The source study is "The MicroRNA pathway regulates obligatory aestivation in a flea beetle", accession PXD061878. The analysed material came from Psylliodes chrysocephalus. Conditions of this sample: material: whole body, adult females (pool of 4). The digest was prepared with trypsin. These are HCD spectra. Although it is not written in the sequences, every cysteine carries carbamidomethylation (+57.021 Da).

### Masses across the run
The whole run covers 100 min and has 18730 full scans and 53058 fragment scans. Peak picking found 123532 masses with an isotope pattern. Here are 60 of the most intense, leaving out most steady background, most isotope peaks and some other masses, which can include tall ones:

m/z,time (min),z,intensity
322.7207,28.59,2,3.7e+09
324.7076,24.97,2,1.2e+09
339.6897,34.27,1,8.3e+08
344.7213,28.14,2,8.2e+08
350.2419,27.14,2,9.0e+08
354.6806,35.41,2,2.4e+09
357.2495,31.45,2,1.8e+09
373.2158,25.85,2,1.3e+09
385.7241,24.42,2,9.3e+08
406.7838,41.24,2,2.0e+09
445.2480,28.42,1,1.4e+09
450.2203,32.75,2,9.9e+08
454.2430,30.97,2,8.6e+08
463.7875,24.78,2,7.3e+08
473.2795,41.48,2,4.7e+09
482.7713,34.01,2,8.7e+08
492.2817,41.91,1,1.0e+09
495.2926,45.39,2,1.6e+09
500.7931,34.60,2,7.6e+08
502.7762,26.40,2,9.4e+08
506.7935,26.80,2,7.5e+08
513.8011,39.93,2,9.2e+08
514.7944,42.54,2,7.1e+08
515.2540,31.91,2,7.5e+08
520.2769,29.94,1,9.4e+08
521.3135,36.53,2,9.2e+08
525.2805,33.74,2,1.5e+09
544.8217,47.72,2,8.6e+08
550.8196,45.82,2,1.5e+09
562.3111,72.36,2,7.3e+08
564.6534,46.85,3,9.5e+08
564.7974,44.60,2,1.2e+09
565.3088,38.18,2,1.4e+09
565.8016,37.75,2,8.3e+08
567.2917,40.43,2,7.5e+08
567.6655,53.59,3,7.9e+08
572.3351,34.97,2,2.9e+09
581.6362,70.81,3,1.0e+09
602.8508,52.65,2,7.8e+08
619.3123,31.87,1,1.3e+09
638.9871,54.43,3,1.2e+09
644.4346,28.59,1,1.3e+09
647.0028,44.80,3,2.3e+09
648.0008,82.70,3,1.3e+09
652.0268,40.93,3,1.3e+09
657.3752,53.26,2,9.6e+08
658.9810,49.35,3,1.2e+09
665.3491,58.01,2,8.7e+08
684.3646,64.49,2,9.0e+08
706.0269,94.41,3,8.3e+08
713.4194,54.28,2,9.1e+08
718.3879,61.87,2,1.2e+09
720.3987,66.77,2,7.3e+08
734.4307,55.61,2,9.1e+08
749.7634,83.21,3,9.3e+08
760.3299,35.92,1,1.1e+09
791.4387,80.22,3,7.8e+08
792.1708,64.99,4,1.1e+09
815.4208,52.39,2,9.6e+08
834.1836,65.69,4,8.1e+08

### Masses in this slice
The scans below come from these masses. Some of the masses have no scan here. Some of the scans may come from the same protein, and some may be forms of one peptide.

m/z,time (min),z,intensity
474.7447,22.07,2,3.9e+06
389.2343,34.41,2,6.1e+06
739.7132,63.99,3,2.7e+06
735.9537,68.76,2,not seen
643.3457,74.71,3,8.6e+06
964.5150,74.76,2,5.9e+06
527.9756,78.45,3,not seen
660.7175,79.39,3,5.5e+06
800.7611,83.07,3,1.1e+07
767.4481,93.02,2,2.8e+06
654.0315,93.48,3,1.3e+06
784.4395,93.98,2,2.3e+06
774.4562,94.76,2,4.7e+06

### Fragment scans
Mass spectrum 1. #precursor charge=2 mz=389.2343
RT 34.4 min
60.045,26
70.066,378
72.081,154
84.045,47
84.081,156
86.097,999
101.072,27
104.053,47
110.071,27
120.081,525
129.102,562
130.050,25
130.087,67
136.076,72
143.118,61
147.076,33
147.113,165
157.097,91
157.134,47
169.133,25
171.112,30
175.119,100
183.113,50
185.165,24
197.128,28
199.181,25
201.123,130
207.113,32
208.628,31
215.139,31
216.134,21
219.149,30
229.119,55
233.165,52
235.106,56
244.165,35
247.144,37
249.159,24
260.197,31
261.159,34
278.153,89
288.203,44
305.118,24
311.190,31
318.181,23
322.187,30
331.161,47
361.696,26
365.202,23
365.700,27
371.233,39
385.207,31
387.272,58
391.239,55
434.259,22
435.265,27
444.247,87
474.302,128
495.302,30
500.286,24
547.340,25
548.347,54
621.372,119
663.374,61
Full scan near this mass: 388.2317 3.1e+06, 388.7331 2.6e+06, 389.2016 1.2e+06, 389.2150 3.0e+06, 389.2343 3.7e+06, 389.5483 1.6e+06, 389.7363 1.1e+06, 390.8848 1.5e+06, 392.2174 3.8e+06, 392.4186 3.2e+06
Possible identities:
1) GVFSVIR (0.90)
What each peak is:
60.045,26 imm. S
70.066,378 n/a
72.081,154 imm. V
84.045,47 n/a
84.081,156 n/a
86.097,999 imm. L/I
101.072,27 n/a
104.053,47 n/a
110.071,27 n/a
120.081,525 imm. F
129.102,562 a2
130.050,25 n/a
130.087,67 n/a
136.076,72 n/a
143.118,61 n/a
147.076,33 n/a
147.113,165 n/a
157.097,91 b2
157.134,47 n/a
169.133,25 n/a
171.112,30 n/a
175.119,100 y1
183.113,50 n/a
185.165,24 n/a
197.128,28 n/a
199.181,25 n/a
201.123,130 n/a
207.113,32 internal FS-CO
208.628,31 n/a
215.139,31 n/a
216.134,21 n/a
219.149,30 internal VF-CO
229.119,55 n/a
233.165,52 n/a
235.106,56 internal FS
244.165,35 n/a
247.144,37 internal VF
249.159,24 n/a
260.197,31 n/a
261.159,34 n/a
278.153,89 n/a
288.203,44 y2
305.118,24 n/a
311.190,31 y5++
318.181,23 n/a
322.187,30 n/a
331.161,47 n/a
361.696,26 n/a
365.202,23 n/a
365.700,27 n/a
371.233,39 n/a
385.207,31 n/a
387.272,58 y3
391.239,55 n/a
434.259,22 n/a
435.265,27 n/a
444.247,87 n/a
474.302,128 y4
495.302,30 n/a
500.286,24 n/a
547.340,25 n/a
548.347,54 n/a
621.372,119 y5
663.374,61 n/a

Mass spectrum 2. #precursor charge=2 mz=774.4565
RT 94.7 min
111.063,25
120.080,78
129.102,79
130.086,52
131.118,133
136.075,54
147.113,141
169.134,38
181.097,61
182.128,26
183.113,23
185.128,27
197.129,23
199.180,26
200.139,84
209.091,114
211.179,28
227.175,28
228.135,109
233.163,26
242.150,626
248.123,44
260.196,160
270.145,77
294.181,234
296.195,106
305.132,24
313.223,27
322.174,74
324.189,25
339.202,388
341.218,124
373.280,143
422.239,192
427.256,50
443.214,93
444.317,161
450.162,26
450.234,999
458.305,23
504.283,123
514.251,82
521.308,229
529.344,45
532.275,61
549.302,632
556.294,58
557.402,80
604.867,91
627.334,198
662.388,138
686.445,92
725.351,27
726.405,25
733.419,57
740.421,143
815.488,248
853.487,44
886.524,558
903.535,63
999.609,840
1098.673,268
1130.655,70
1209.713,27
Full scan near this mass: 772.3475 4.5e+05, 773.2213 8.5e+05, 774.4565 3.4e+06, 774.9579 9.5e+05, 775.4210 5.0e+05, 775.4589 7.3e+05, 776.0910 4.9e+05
Possible identities:
1) (pyro)-QPIQVLAEEIALLK (0.99)
What each peak is:
111.063,25 n/a
120.080,78 n/a
129.102,79 y1-H2O
130.086,52 y1-NH3
131.118,133 n/a
136.075,54 n/a
147.113,141 y1
169.134,38 n/a
181.097,61 a2
182.128,26 n/a
183.113,23 n/a
185.128,27 internal LA
197.129,23 n/a
199.180,26 internal LL-CO
200.139,84 internal QV-CO
209.091,114 b2
211.179,28 n/a
227.175,28 internal LL
228.135,109 internal QV
233.163,26 n/a
242.150,626 internal IQ
248.123,44 n/a
260.196,160 y2
270.145,77 n/a
294.181,234 a3
296.195,106 n/a
305.132,24 n/a
313.223,27 n/a
322.174,74 b3
324.189,25 n/a
339.202,388 internal PIQ
341.218,124 internal IQV
373.280,143 y3
422.239,192 a4
427.256,50 internal EIAL
443.214,93 internal LAEE
444.317,161 y4
450.162,26 n/a
450.234,999 b4
458.305,23 n/a
504.283,123 n/a
514.251,82 n/a
521.308,229 a5
529.344,45 n/a
532.275,61 b5-NH3
549.302,632 b5
556.294,58 n/a
557.402,80 y5
604.867,91 y11-H2O++
627.334,198 n/a
662.388,138 b6
686.445,92 y6
725.351,27 n/a
726.405,25 n/a
733.419,57 b7
740.421,143 n/a
815.488,248 y7
853.487,44 n/a
886.524,558 y8
903.535,63 n/a
999.609,840 y9
1098.673,268 y10
1130.655,70 n/a
1209.713,27 y11-NH3

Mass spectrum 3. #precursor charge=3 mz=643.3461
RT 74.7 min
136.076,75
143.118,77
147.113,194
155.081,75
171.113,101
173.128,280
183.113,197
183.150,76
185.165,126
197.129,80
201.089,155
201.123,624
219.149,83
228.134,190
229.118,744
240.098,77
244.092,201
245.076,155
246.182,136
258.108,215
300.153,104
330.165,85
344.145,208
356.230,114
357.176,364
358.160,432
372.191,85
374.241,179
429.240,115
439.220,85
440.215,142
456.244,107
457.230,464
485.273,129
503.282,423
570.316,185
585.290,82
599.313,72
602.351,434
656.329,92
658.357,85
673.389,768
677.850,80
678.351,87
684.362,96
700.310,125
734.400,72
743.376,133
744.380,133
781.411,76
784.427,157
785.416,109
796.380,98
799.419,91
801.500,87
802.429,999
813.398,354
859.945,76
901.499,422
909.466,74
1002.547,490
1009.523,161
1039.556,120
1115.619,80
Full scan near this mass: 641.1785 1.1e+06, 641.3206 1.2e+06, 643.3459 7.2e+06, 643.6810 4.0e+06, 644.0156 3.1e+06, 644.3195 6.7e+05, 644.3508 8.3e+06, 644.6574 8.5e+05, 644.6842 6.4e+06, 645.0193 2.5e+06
Possible identities:
1) LDEVINELTVEAVEQVK (0.99)
What each peak is:
136.076,75 n/a
143.118,77 internal AV-CO
147.113,194 y1
155.081,75 n/a
171.113,101 internal AV
173.128,280 n/a
183.113,197 n/a
183.150,76 n/a
185.165,126 n/a
197.129,80 n/a
201.089,155 internal EA
201.123,624 a2
219.149,83 n/a
228.134,190 internal IN
229.118,744 b2
240.098,77 internal EQ-H2O
244.092,201 internal NE
245.076,155 internal DE
246.182,136 y2
258.108,215 internal EQ
300.153,104 internal VEA
330.165,85 a3
344.145,208 internal DEV
356.230,114 y3-H2O
357.176,364 internal INE
358.160,432 b3
372.191,85 n/a
374.241,179 y3
429.240,115 n/a
439.220,85 b4-H2O
440.215,142 n/a
456.244,107 internal EVIN
457.230,464 b4
485.273,129 y4-H2O
503.282,423 y4
570.316,185 b5
585.290,82 n/a
599.313,72 n/a
602.351,434 y5
656.329,92 n/a
658.357,85 n/a
673.389,768 y6
677.850,80 n/a
678.351,87 n/a
684.362,96 b6
700.310,125 n/a
734.400,72 n/a
743.376,133 n/a
744.380,133 n/a
781.411,76 n/a
784.427,157 y7-H2O
785.416,109 n/a
796.380,98 b7-NH3
799.419,91 n/a
801.500,87 n/a
802.429,999 y7
813.398,354 b7
859.945,76 n/a
901.499,422 y8
909.466,74 n/a
1002.547,490 y9
1009.523,161 b9-H2O
1039.556,120 n/a
1115.619,80 n/a

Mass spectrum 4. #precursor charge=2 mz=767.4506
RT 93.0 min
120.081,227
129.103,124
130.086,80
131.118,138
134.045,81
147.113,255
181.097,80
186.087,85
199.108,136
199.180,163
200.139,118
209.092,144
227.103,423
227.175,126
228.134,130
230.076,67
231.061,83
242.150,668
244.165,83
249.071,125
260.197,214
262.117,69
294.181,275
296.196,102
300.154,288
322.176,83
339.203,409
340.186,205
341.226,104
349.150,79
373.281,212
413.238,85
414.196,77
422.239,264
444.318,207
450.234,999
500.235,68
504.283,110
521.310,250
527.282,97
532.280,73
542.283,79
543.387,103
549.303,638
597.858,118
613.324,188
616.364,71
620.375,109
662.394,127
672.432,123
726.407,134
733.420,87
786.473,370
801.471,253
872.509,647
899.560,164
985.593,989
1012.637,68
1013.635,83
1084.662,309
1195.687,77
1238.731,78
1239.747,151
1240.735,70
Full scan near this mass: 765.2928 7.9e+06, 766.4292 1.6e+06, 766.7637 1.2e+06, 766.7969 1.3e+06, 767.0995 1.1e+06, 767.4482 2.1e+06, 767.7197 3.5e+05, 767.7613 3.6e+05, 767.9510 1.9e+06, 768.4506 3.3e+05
Possible identities:
1) (pyro)-QPIQVLAEEVALLK (0.99)
What each peak is:
120.081,227 n/a
129.103,124 y1-H2O
130.086,80 y1-NH3
131.118,138 n/a
134.045,81 n/a
147.113,255 y1
181.097,80 a2
186.087,85 n/a
199.108,136 n/a
199.180,163 internal LL-CO
200.139,118 internal QV-CO
209.092,144 b2
227.103,423 n/a
227.175,126 internal LL
228.134,130 internal QV
230.076,67 n/a
231.061,83 n/a
242.150,668 internal IQ
244.165,83 n/a
249.071,125 n/a
260.197,214 y2
262.117,69 n/a
294.181,275 a3
296.196,102 n/a
300.154,288 internal EVA
322.176,83 b3
339.203,409 internal PIQ
340.186,205 n/a
341.226,104 n/a
349.150,79 n/a
373.281,212 y3
413.238,85 internal VLAE
414.196,77 n/a
422.239,264 a4
444.318,207 y4
450.234,999 b4
500.235,68 n/a
504.283,110 n/a
521.310,250 a5
527.282,97 n/a
532.280,73 b5-NH3
542.283,79 n/a
543.387,103 y5
549.303,638 b5
597.858,118 y11-H2O++
613.324,188 n/a
616.364,71 n/a
620.375,109 n/a
662.394,127 b6
672.432,123 y6
726.407,134 n/a
733.420,87 b7
786.473,370 n/a
801.471,253 y7
872.509,647 y8
899.560,164 n/a
985.593,989 y9
1012.637,68 n/a
1013.635,83 n/a
1084.662,309 y10
1195.687,77 y11-NH3
1238.731,78 n/a
1239.747,151 n/a
1240.735,70 n/a

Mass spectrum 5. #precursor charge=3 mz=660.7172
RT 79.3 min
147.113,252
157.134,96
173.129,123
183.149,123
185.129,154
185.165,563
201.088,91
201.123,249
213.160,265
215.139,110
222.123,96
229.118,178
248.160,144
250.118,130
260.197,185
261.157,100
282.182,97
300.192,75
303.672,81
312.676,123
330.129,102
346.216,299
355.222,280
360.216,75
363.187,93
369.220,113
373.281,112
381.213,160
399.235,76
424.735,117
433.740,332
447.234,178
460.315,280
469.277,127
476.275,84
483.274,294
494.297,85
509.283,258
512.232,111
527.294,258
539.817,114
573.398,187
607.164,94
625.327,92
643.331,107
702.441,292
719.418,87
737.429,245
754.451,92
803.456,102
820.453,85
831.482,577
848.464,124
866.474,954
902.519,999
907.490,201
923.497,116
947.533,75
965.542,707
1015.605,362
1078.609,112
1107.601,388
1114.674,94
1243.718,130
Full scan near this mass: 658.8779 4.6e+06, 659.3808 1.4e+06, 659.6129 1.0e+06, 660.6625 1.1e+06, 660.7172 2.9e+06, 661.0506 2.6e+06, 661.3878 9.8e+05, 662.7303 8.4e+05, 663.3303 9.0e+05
Possible identities:
1) ELRQPIEVLAEEISLLK (0.99)
What each peak is:
147.113,252 y1
157.134,96 internal LA-CO
173.129,123 internal IS-CO
183.149,123 n/a
185.129,154 internal LA
185.165,563 internal VL-CO
201.088,91 internal AE
201.123,249 internal IS
213.160,265 internal VL
215.139,110 a2
222.123,96 n/a
229.118,178 internal EV
248.160,144 n/a
250.118,130 n/a
260.197,185 y2
261.157,100 n/a
282.182,97 n/a
300.192,75 n/a
303.672,81 b5-H2O++
312.676,123 b5++
330.129,102 internal AEE
346.216,299 n/a
355.222,280 n/a
360.216,75 b6-H2O++
363.187,93 n/a
369.220,113 b6++
373.281,112 y3
381.213,160 n/a
399.235,76 b3
424.735,117 b7-H2O++
433.740,332 b7++
447.234,178 n/a
460.315,280 y4
469.277,127 n/a
476.275,84 n/a
483.274,294 b8++
494.297,85 n/a
509.283,258 b4-H2O
512.232,111 n/a
527.294,258 b4
539.817,114 b9++
573.398,187 y5
607.164,94 n/a
625.327,92 n/a
643.331,107 n/a
702.441,292 y6
719.418,87 b6-H2O
737.429,245 b6
754.451,92 n/a
803.456,102 n/a
820.453,85 n/a
831.482,577 y7
848.464,124 b7-H2O
866.474,954 b7
902.519,999 y8
907.490,201 n/a
923.497,116 n/a
947.533,75 b8-H2O
965.542,707 b8
1015.605,362 y9
1078.609,112 n/a
1107.601,388 n/a
1114.674,94 y10
1243.718,130 y11

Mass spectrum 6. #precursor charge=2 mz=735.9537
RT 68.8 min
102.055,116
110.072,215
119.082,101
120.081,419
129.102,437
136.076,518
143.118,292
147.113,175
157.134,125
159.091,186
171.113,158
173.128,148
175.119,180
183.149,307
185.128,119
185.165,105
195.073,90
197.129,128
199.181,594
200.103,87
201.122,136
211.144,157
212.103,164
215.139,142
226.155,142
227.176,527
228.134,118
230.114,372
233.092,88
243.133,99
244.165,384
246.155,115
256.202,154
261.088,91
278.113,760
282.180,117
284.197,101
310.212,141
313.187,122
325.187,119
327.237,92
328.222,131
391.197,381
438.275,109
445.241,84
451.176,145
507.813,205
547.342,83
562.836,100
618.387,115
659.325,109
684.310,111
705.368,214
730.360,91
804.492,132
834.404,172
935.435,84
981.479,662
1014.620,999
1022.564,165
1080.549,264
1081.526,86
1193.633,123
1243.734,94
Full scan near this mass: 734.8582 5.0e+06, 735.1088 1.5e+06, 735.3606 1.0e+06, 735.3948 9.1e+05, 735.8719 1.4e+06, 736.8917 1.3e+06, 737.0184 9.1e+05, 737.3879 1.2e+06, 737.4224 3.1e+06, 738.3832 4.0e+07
Possible identities:
1) LLTQPLSVASSLLK as its M+1 isotope (0.99)
What each peak is:
102.055,116 n/a
110.072,215 n/a
119.082,101 n/a
120.081,419 n/a
129.102,437 y1-H2O
136.076,518 n/a
143.118,292 n/a
147.113,175 y1
157.134,125 n/a
159.091,186 n/a
171.113,158 n/a
173.128,148 n/a
175.119,180 n/a
183.149,307 n/a
185.128,119 n/a
185.165,105 n/a
195.073,90 n/a
197.129,128 n/a
199.181,594 a2
200.103,87 n/a
201.122,136 n/a
211.144,157 n/a
212.103,164 n/a
215.139,142 n/a
226.155,142 n/a
227.176,527 b2
228.134,118 n/a
230.114,372 n/a
233.092,88 n/a
243.133,99 n/a
244.165,384 n/a
246.155,115 n/a
256.202,154 n/a
261.088,91 n/a
278.113,760 n/a
282.180,117 n/a
284.197,101 n/a
310.212,141 b3-H2O
313.187,122 n/a
325.187,119 n/a
327.237,92 n/a
328.222,131 b3
391.197,381 n/a
438.275,109 b4-H2O
445.241,84 n/a
451.176,145 n/a
507.813,205 y10++
547.342,83 y5
562.836,100 y11-H2O++
618.387,115 y6
659.325,109 n/a
684.310,111 n/a
705.368,214 n/a
730.360,91 n/a
804.492,132 y8
834.404,172 n/a
935.435,84 n/a
981.479,662 n/a
1014.620,999 y10
1022.564,165 n/a
1080.549,264 n/a
1081.526,86 n/a
1193.633,123 n/a
1243.734,94 y12

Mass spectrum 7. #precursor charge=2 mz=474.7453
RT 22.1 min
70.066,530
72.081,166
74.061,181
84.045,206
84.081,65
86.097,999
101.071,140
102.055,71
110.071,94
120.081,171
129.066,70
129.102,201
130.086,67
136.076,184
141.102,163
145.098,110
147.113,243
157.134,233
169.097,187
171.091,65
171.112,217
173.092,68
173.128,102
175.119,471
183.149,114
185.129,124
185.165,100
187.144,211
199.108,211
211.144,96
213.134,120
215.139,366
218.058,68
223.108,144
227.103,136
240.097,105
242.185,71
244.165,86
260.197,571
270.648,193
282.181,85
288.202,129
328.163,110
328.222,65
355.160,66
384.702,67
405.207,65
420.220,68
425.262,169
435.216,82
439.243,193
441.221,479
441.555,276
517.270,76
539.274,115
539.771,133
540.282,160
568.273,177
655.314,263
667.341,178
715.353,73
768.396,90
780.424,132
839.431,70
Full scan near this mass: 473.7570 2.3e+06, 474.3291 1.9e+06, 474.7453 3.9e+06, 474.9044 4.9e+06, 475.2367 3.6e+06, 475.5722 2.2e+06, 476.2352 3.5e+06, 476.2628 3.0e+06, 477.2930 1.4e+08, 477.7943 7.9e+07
Possible identities:
1) LSAEQCLK (0.30)
2) other (0.70)
What each peak is:
70.066,530 n/a
72.081,166 n/a
74.061,181 n/a
84.045,206 imm. E-H2O
84.081,65 imm. K-NH3
86.097,999 imm. L/I
101.071,140 imm. Q
102.055,71 imm. E
110.071,94 n/a
120.081,171 n/a
129.066,70 n/a
129.102,201 y1-H2O
130.086,67 y1-NH3
136.076,184 n/a
141.102,163 n/a
145.098,110 n/a
147.113,243 y1
157.134,233 n/a
169.097,187 n/a
171.091,65 n/a
171.112,217 n/a
173.092,68 n/a
173.128,102 a2
175.119,471 n/a
183.149,114 n/a
185.129,124 n/a
185.165,100 n/a
187.144,211 n/a
199.108,211 n/a
211.144,96 n/a
213.134,120 n/a
215.139,366 n/a
218.058,68 n/a
223.108,144 n/a
227.103,136 n/a
240.097,105 n/a
242.185,71 y2-H2O
244.165,86 a3
260.197,571 y2
270.648,193 n/a
282.181,85 n/a
288.202,129 n/a
328.163,110 n/a
328.222,65 n/a
355.160,66 n/a
384.702,67 n/a
405.207,65 n/a
420.220,68 y3
425.262,169 n/a
435.216,82 n/a
439.243,193 n/a
441.221,479 n/a
441.555,276 n/a
517.270,76 n/a
539.274,115 n/a
539.771,133 n/a
540.282,160 n/a
568.273,177 n/a
655.314,263 n/a
667.341,178 n/a
715.353,73 n/a
768.396,90 n/a
780.424,132 n/a
839.431,70 n/a

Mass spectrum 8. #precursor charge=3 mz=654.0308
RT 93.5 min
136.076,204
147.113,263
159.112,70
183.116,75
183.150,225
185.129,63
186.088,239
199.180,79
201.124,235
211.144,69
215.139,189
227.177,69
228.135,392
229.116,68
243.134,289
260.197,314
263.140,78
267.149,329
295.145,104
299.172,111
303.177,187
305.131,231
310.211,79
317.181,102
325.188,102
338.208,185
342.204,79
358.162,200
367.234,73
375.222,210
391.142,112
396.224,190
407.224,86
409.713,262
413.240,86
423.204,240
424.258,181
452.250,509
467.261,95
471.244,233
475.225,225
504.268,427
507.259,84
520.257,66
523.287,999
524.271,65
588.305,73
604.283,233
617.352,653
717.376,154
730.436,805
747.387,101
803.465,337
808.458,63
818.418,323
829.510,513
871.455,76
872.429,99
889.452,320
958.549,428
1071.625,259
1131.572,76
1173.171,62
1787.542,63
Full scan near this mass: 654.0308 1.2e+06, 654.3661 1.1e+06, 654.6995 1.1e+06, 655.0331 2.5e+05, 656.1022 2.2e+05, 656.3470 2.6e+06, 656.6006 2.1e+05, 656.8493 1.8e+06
Possible identities:
1) FFQPINAALEVLLEDIK (0.99)
What each peak is:
136.076,204 n/a
147.113,263 y1
159.112,70 n/a
183.116,75 n/a
183.150,225 internal PI-CO
185.129,63 internal AL
186.088,239 internal NA
199.180,79 internal LL-CO
201.124,235 n/a
211.144,69 internal PI
215.139,189 internal LE-CO
227.177,69 internal LL
228.135,392 internal IN
229.116,68 n/a
243.134,289 internal LE
260.197,314 y2
263.140,78 n/a
267.149,329 a2
295.145,104 b2
299.172,111 internal INA
303.177,187 n/a
305.131,231 n/a
310.211,79 n/a
317.181,102 n/a
325.188,102 internal PIN
338.208,185 n/a
342.204,79 internal LEV
358.162,200 internal LED
367.234,73 n/a
375.222,210 y3
391.142,112 n/a
396.224,190 internal PINA
407.224,86 n/a
409.713,262 n/a
413.240,86 internal ALEV
423.204,240 b3
424.258,181 n/a
452.250,509 n/a
467.261,95 internal PINAA
471.244,233 internal LLED
475.225,225 n/a
504.268,427 y4
507.259,84 n/a
520.257,66 b4
523.287,999 n/a
524.271,65 n/a
588.305,73 n/a
604.283,233 n/a
617.352,653 y5
717.376,154 n/a
730.436,805 y6
747.387,101 b6
803.465,337 n/a
808.458,63 n/a
818.418,323 b7
829.510,513 y7
871.455,76 b8-H2O
872.429,99 b8-NH3
889.452,320 b8
958.549,428 y8
1071.625,259 y9
1131.572,76 b10
1173.171,62 n/a
1787.542,63 n/a

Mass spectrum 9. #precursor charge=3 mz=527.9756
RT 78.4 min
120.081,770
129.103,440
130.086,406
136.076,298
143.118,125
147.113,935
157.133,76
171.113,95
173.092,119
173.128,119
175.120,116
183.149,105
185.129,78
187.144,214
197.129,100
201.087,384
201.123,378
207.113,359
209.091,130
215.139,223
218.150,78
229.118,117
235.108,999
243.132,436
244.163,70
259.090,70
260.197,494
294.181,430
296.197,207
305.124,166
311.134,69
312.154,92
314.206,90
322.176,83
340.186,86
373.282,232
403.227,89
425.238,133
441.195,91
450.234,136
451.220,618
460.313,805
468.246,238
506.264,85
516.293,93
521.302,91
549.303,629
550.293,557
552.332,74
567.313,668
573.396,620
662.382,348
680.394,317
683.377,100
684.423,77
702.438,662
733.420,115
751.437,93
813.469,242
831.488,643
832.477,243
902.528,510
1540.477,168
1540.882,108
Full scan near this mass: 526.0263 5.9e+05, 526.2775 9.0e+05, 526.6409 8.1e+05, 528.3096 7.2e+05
Relative to scan 5, this peptide measures about 398.22 Da lighter. The peaks in common include scan 5's y1, y2, y3, y4, y5, y6, y7 and y8. Moved by the same mass: that scan's b7 to 468.246 (b4 here), b8 to 567.313 (b5 here).
Possible identities:
1) QPIEVLAEEISLLK (0.99)
What each peak is:
120.081,770 n/a
129.103,440 y1-H2O
130.086,406 y1-NH3
136.076,298 n/a
143.118,125 n/a
147.113,935 y1
157.133,76 internal LA-CO
171.113,95 n/a
173.092,119 internal AE-CO
173.128,119 internal IS-CO
175.120,116 n/a
183.149,105 n/a
185.129,78 internal LA
187.144,214 y3++
197.129,100 n/a
201.087,384 internal AE
201.123,378 internal IS
207.113,359 n/a
209.091,130 b2-NH3
215.139,223 internal IE-CO
218.150,78 n/a
229.118,117 internal EV
235.108,999 n/a
243.132,436 internal IE
244.163,70 n/a
259.090,70 internal EE
260.197,494 y2
294.181,430 n/a
296.197,207 internal ISL-H2O
305.124,166 n/a
311.134,69 n/a
312.154,92 n/a
314.206,90 internal ISL
322.176,83 b3-NH3
340.186,86 internal PIE
373.282,232 y3
403.227,89 n/a
425.238,133 n/a
441.195,91 n/a
450.234,136 b4-H2O
451.220,618 b4-NH3
460.313,805 y4
468.246,238 b4
506.264,85 n/a
516.293,93 n/a
521.302,91 n/a
549.303,629 b5-H2O
550.293,557 b5-NH3
552.332,74 n/a
567.313,668 b5
573.396,620 y5
662.382,348 b6-H2O
680.394,317 b6
683.377,100 n/a
684.423,77 y6-H2O
702.438,662 y6
733.420,115 b7-H2O
751.437,93 b7
813.469,242 y7-H2O
831.488,643 y7
832.477,243 n/a
902.528,510 y8
1540.477,168 n/a
1540.882,108 n/a

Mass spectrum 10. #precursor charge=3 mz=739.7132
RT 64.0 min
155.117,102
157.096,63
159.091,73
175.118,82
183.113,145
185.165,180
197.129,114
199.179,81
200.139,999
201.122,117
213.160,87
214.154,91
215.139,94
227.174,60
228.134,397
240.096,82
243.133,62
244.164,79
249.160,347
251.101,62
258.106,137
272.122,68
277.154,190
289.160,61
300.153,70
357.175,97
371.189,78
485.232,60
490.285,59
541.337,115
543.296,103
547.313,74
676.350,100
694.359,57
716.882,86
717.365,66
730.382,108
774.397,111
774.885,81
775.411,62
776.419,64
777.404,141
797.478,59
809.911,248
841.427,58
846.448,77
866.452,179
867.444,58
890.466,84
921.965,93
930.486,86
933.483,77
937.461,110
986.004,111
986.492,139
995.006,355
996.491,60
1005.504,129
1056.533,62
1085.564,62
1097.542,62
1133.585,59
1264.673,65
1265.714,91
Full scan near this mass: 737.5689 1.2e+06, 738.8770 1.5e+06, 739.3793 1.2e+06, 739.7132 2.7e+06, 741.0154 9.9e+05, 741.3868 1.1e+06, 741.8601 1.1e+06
Possible identities:
1) NIEQIADADLKDITGETLEK as its M+1 isotope (0.99)
What each peak is:
155.117,102 n/a
157.096,63 n/a
159.091,73 n/a
175.118,82 n/a
183.113,145 n/a
185.165,180 n/a
197.129,114 internal IT-H2O
199.179,81 n/a
200.139,999 a2
201.122,117 n/a
213.160,87 n/a
214.154,91 n/a
215.139,94 internal IT
227.174,60 n/a
228.134,397 b2
240.096,82 internal EQ-H2O
243.133,62 internal IE
244.164,79 n/a
249.160,347 n/a
251.101,62 n/a
258.106,137 internal EQ
272.122,68 n/a
277.154,190 n/a
289.160,61 n/a
300.153,70 internal IAD
357.175,97 b3
371.189,78 internal IEQ
485.232,60 b4
490.285,59 y4
541.337,115 n/a
543.296,103 n/a
547.313,74 n/a
676.350,100 y6
694.359,57 n/a
716.882,86 y13++
717.365,66 n/a
730.382,108 n/a
774.397,111 y14++
774.885,81 n/a
775.411,62 n/a
776.419,64 n/a
777.404,141 y7
797.478,59 n/a
809.911,248 y15++
841.427,58 n/a
846.448,77 n/a
866.452,179 y16++
867.444,58 n/a
890.466,84 y8
921.965,93 y17-NH3++
930.486,86 y17++
933.483,77 n/a
937.461,110 n/a
986.004,111 y18-H2O++
986.492,139 y18-NH3++
995.006,355 y18++
996.491,60 n/a
1005.504,129 y9
1056.533,62 n/a
1085.564,62 n/a
1097.542,62 n/a
1133.585,59 y10
1264.673,65 n/a
1265.714,91 n/a

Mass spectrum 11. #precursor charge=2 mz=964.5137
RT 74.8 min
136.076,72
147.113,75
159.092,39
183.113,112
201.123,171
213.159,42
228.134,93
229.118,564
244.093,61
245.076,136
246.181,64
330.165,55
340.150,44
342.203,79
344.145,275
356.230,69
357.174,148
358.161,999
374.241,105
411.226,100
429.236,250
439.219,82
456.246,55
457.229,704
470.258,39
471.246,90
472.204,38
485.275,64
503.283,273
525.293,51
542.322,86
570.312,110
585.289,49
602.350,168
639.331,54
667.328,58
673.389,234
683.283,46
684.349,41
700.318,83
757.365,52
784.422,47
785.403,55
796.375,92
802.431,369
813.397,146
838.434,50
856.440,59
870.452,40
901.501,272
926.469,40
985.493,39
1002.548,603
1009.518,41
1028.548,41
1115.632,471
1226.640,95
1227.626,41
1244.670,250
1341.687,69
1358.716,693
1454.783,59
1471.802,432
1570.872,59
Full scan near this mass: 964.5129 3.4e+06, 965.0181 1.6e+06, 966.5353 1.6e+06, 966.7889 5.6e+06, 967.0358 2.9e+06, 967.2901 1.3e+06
Same neutral mass as scan 3, in a different charge state and at about the same time. The peaks in common include scan 3's y2, y3, y4, y5, y6, y7, y8 and y9.
Possible identities:
1) LDEVINELTVEAVEQVK (0.99)
What each peak is:
136.076,72 n/a
147.113,75 y1
159.092,39 n/a
183.113,112 n/a
201.123,171 a2
213.159,42 internal VI
228.134,93 internal IN
229.118,564 b2
244.093,61 internal NE
245.076,136 internal DE
246.181,64 y2
330.165,55 a3
340.150,44 b3-H2O
342.203,79 internal EVI
344.145,275 internal DEV
356.230,69 y3-H2O
357.174,148 n/a
358.161,999 b3
374.241,105 y3
411.226,100 n/a
429.236,250 a4
439.219,82 b4-H2O
456.246,55 internal EVIN
457.229,704 b4
470.258,39 internal INEL
471.246,90 n/a
472.204,38 n/a
485.275,64 y4-H2O
503.283,273 y4
525.293,51 n/a
542.322,86 a5
570.312,110 b5
585.289,49 n/a
602.350,168 y5
639.331,54 n/a
667.328,58 b6-NH3
673.389,234 y6
683.283,46 n/a
684.349,41 n/a
700.318,83 n/a
757.365,52 n/a
784.422,47 y7-H2O
785.403,55 y7-NH3
796.375,92 b7-NH3
802.431,369 y7
813.397,146 b7
838.434,50 n/a
856.440,59 n/a
870.452,40 n/a
901.501,272 y8
926.469,40 n/a
985.493,39 n/a
1002.548,603 y9
1009.518,41 b9-H2O
1028.548,41 n/a
1115.632,471 y10
1226.640,95 n/a
1227.626,41 n/a
1244.670,250 y11
1341.687,69 y12-NH3
1358.716,693 y12
1454.783,59 y13-NH3
1471.802,432 y13
1570.872,59 y14

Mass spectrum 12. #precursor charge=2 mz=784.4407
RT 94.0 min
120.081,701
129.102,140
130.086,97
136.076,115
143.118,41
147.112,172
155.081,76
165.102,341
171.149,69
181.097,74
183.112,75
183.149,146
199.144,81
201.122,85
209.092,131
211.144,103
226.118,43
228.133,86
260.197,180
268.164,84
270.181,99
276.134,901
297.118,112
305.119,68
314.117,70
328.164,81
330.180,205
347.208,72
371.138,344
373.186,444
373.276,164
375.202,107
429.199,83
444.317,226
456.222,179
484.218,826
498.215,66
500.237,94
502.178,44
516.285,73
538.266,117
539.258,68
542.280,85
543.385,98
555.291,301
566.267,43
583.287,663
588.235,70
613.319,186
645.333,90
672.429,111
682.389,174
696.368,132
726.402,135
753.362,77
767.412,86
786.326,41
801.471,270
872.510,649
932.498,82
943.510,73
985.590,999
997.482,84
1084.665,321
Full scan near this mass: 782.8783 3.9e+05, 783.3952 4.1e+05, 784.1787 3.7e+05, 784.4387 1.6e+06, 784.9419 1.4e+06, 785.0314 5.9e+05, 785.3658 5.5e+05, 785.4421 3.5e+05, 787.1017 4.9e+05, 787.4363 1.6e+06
Possible identities:
1) (pyro)-QPFQVLAEEVALLK (0.99)
What each peak is:
120.081,701 imm. F
129.102,140 y1-H2O
130.086,97 y1-NH3
136.076,115 n/a
143.118,41 n/a
147.112,172 y1
155.081,76 n/a
165.102,341 n/a
171.149,69 n/a
181.097,74 a2
183.112,75 n/a
183.149,146 n/a
199.144,81 n/a
201.122,85 n/a
209.092,131 b2
211.144,103 n/a
226.118,43 n/a
228.133,86 internal QV
260.197,180 y2
268.164,84 n/a
270.181,99 n/a
276.134,901 internal FQ
297.118,112 n/a
305.119,68 n/a
314.117,70 n/a
328.164,81 a3
330.180,205 n/a
347.208,72 n/a
371.138,344 n/a
373.186,444 internal PFQ
373.276,164 n/a
375.202,107 internal FQV
429.199,83 internal AEEV
444.317,226 y4
456.222,179 a4
484.218,826 b4
498.215,66 n/a
500.237,94 n/a
502.178,44 n/a
516.285,73 n/a
538.266,117 n/a
539.258,68 n/a
542.280,85 n/a
543.385,98 y5
555.291,301 a5
566.267,43 n/a
583.287,663 b5
588.235,70 n/a
613.319,186 n/a
645.333,90 n/a
672.429,111 y6
682.389,174 n/a
696.368,132 b6
726.402,135 n/a
753.362,77 n/a
767.412,86 b7
786.326,41 n/a
801.471,270 y7
872.510,649 y8
932.498,82 n/a
943.510,73 n/a
985.590,999 y9
997.482,84 n/a
1084.665,321 y10

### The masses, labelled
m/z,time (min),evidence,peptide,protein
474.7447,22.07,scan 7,LSAEQCLK (only a guess),"Myosin light chain kinase, smooth muscle (A0A9P0G9M1), if the peptide is right"
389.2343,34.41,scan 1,GVFSVIR,"Myosin light chain kinase, smooth muscle (A0A9P0G9M1)"
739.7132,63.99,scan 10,NIEQIADADLKDITGETLEK as its M+1 isotope,"Myosin light chain kinase, smooth muscle (A0A9P0G9M1)"
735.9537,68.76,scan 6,LLTQPLSVASSLLK as its M+1 isotope,"Myosin light chain kinase, smooth muscle (A0A9P0G9M1)"
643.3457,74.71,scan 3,LDEVINELTVEAVEQVK,"Myosin light chain kinase, smooth muscle (A0A9P0G9M1)"
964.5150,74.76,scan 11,LDEVINELTVEAVEQVK,"Myosin light chain kinase, smooth muscle (A0A9P0G9M1)"
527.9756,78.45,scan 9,QPIEVLAEEISLLK,"Myosin light chain kinase, smooth muscle (A0A9P0G9M1)"
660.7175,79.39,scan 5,ELRQPIEVLAEEISLLK,"Myosin light chain kinase, smooth muscle (A0A9P0G9M1)"
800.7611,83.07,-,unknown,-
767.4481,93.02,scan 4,(pyro)-QPIQVLAEEVALLK,"Myosin light chain kinase, smooth muscle (A0A9P0G9M1)"
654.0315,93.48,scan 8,FFQPINAALEVLLEDIK,"Myosin light chain kinase, smooth muscle (A0A9P0G9M1)"
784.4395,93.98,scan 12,(pyro)-QPFQVLAEEVALLK,"Myosin light chain kinase, smooth muscle (A0A9P0G9M1)"
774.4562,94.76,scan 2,(pyro)-QPIQVLAEEIALLK,"Myosin light chain kinase, smooth muscle (A0A9P0G9M1)"

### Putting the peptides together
- Scans 1, 2, 3, 4, 5, 6, 8, 9, 10, 11 and 12: 10 peptides of Myosin light chain kinase, smooth muscle (PSYICH_LOCUS3362, A0A9P0G9M1). These scans cover residues 5319-5332, 6055-6071, 6104-6123, 6197-6213, 6786-6799, 7193-7199, 7378-7391, 8221-8234 and 8613-8629 of its 12291 residues. Scan 7 may belong here too.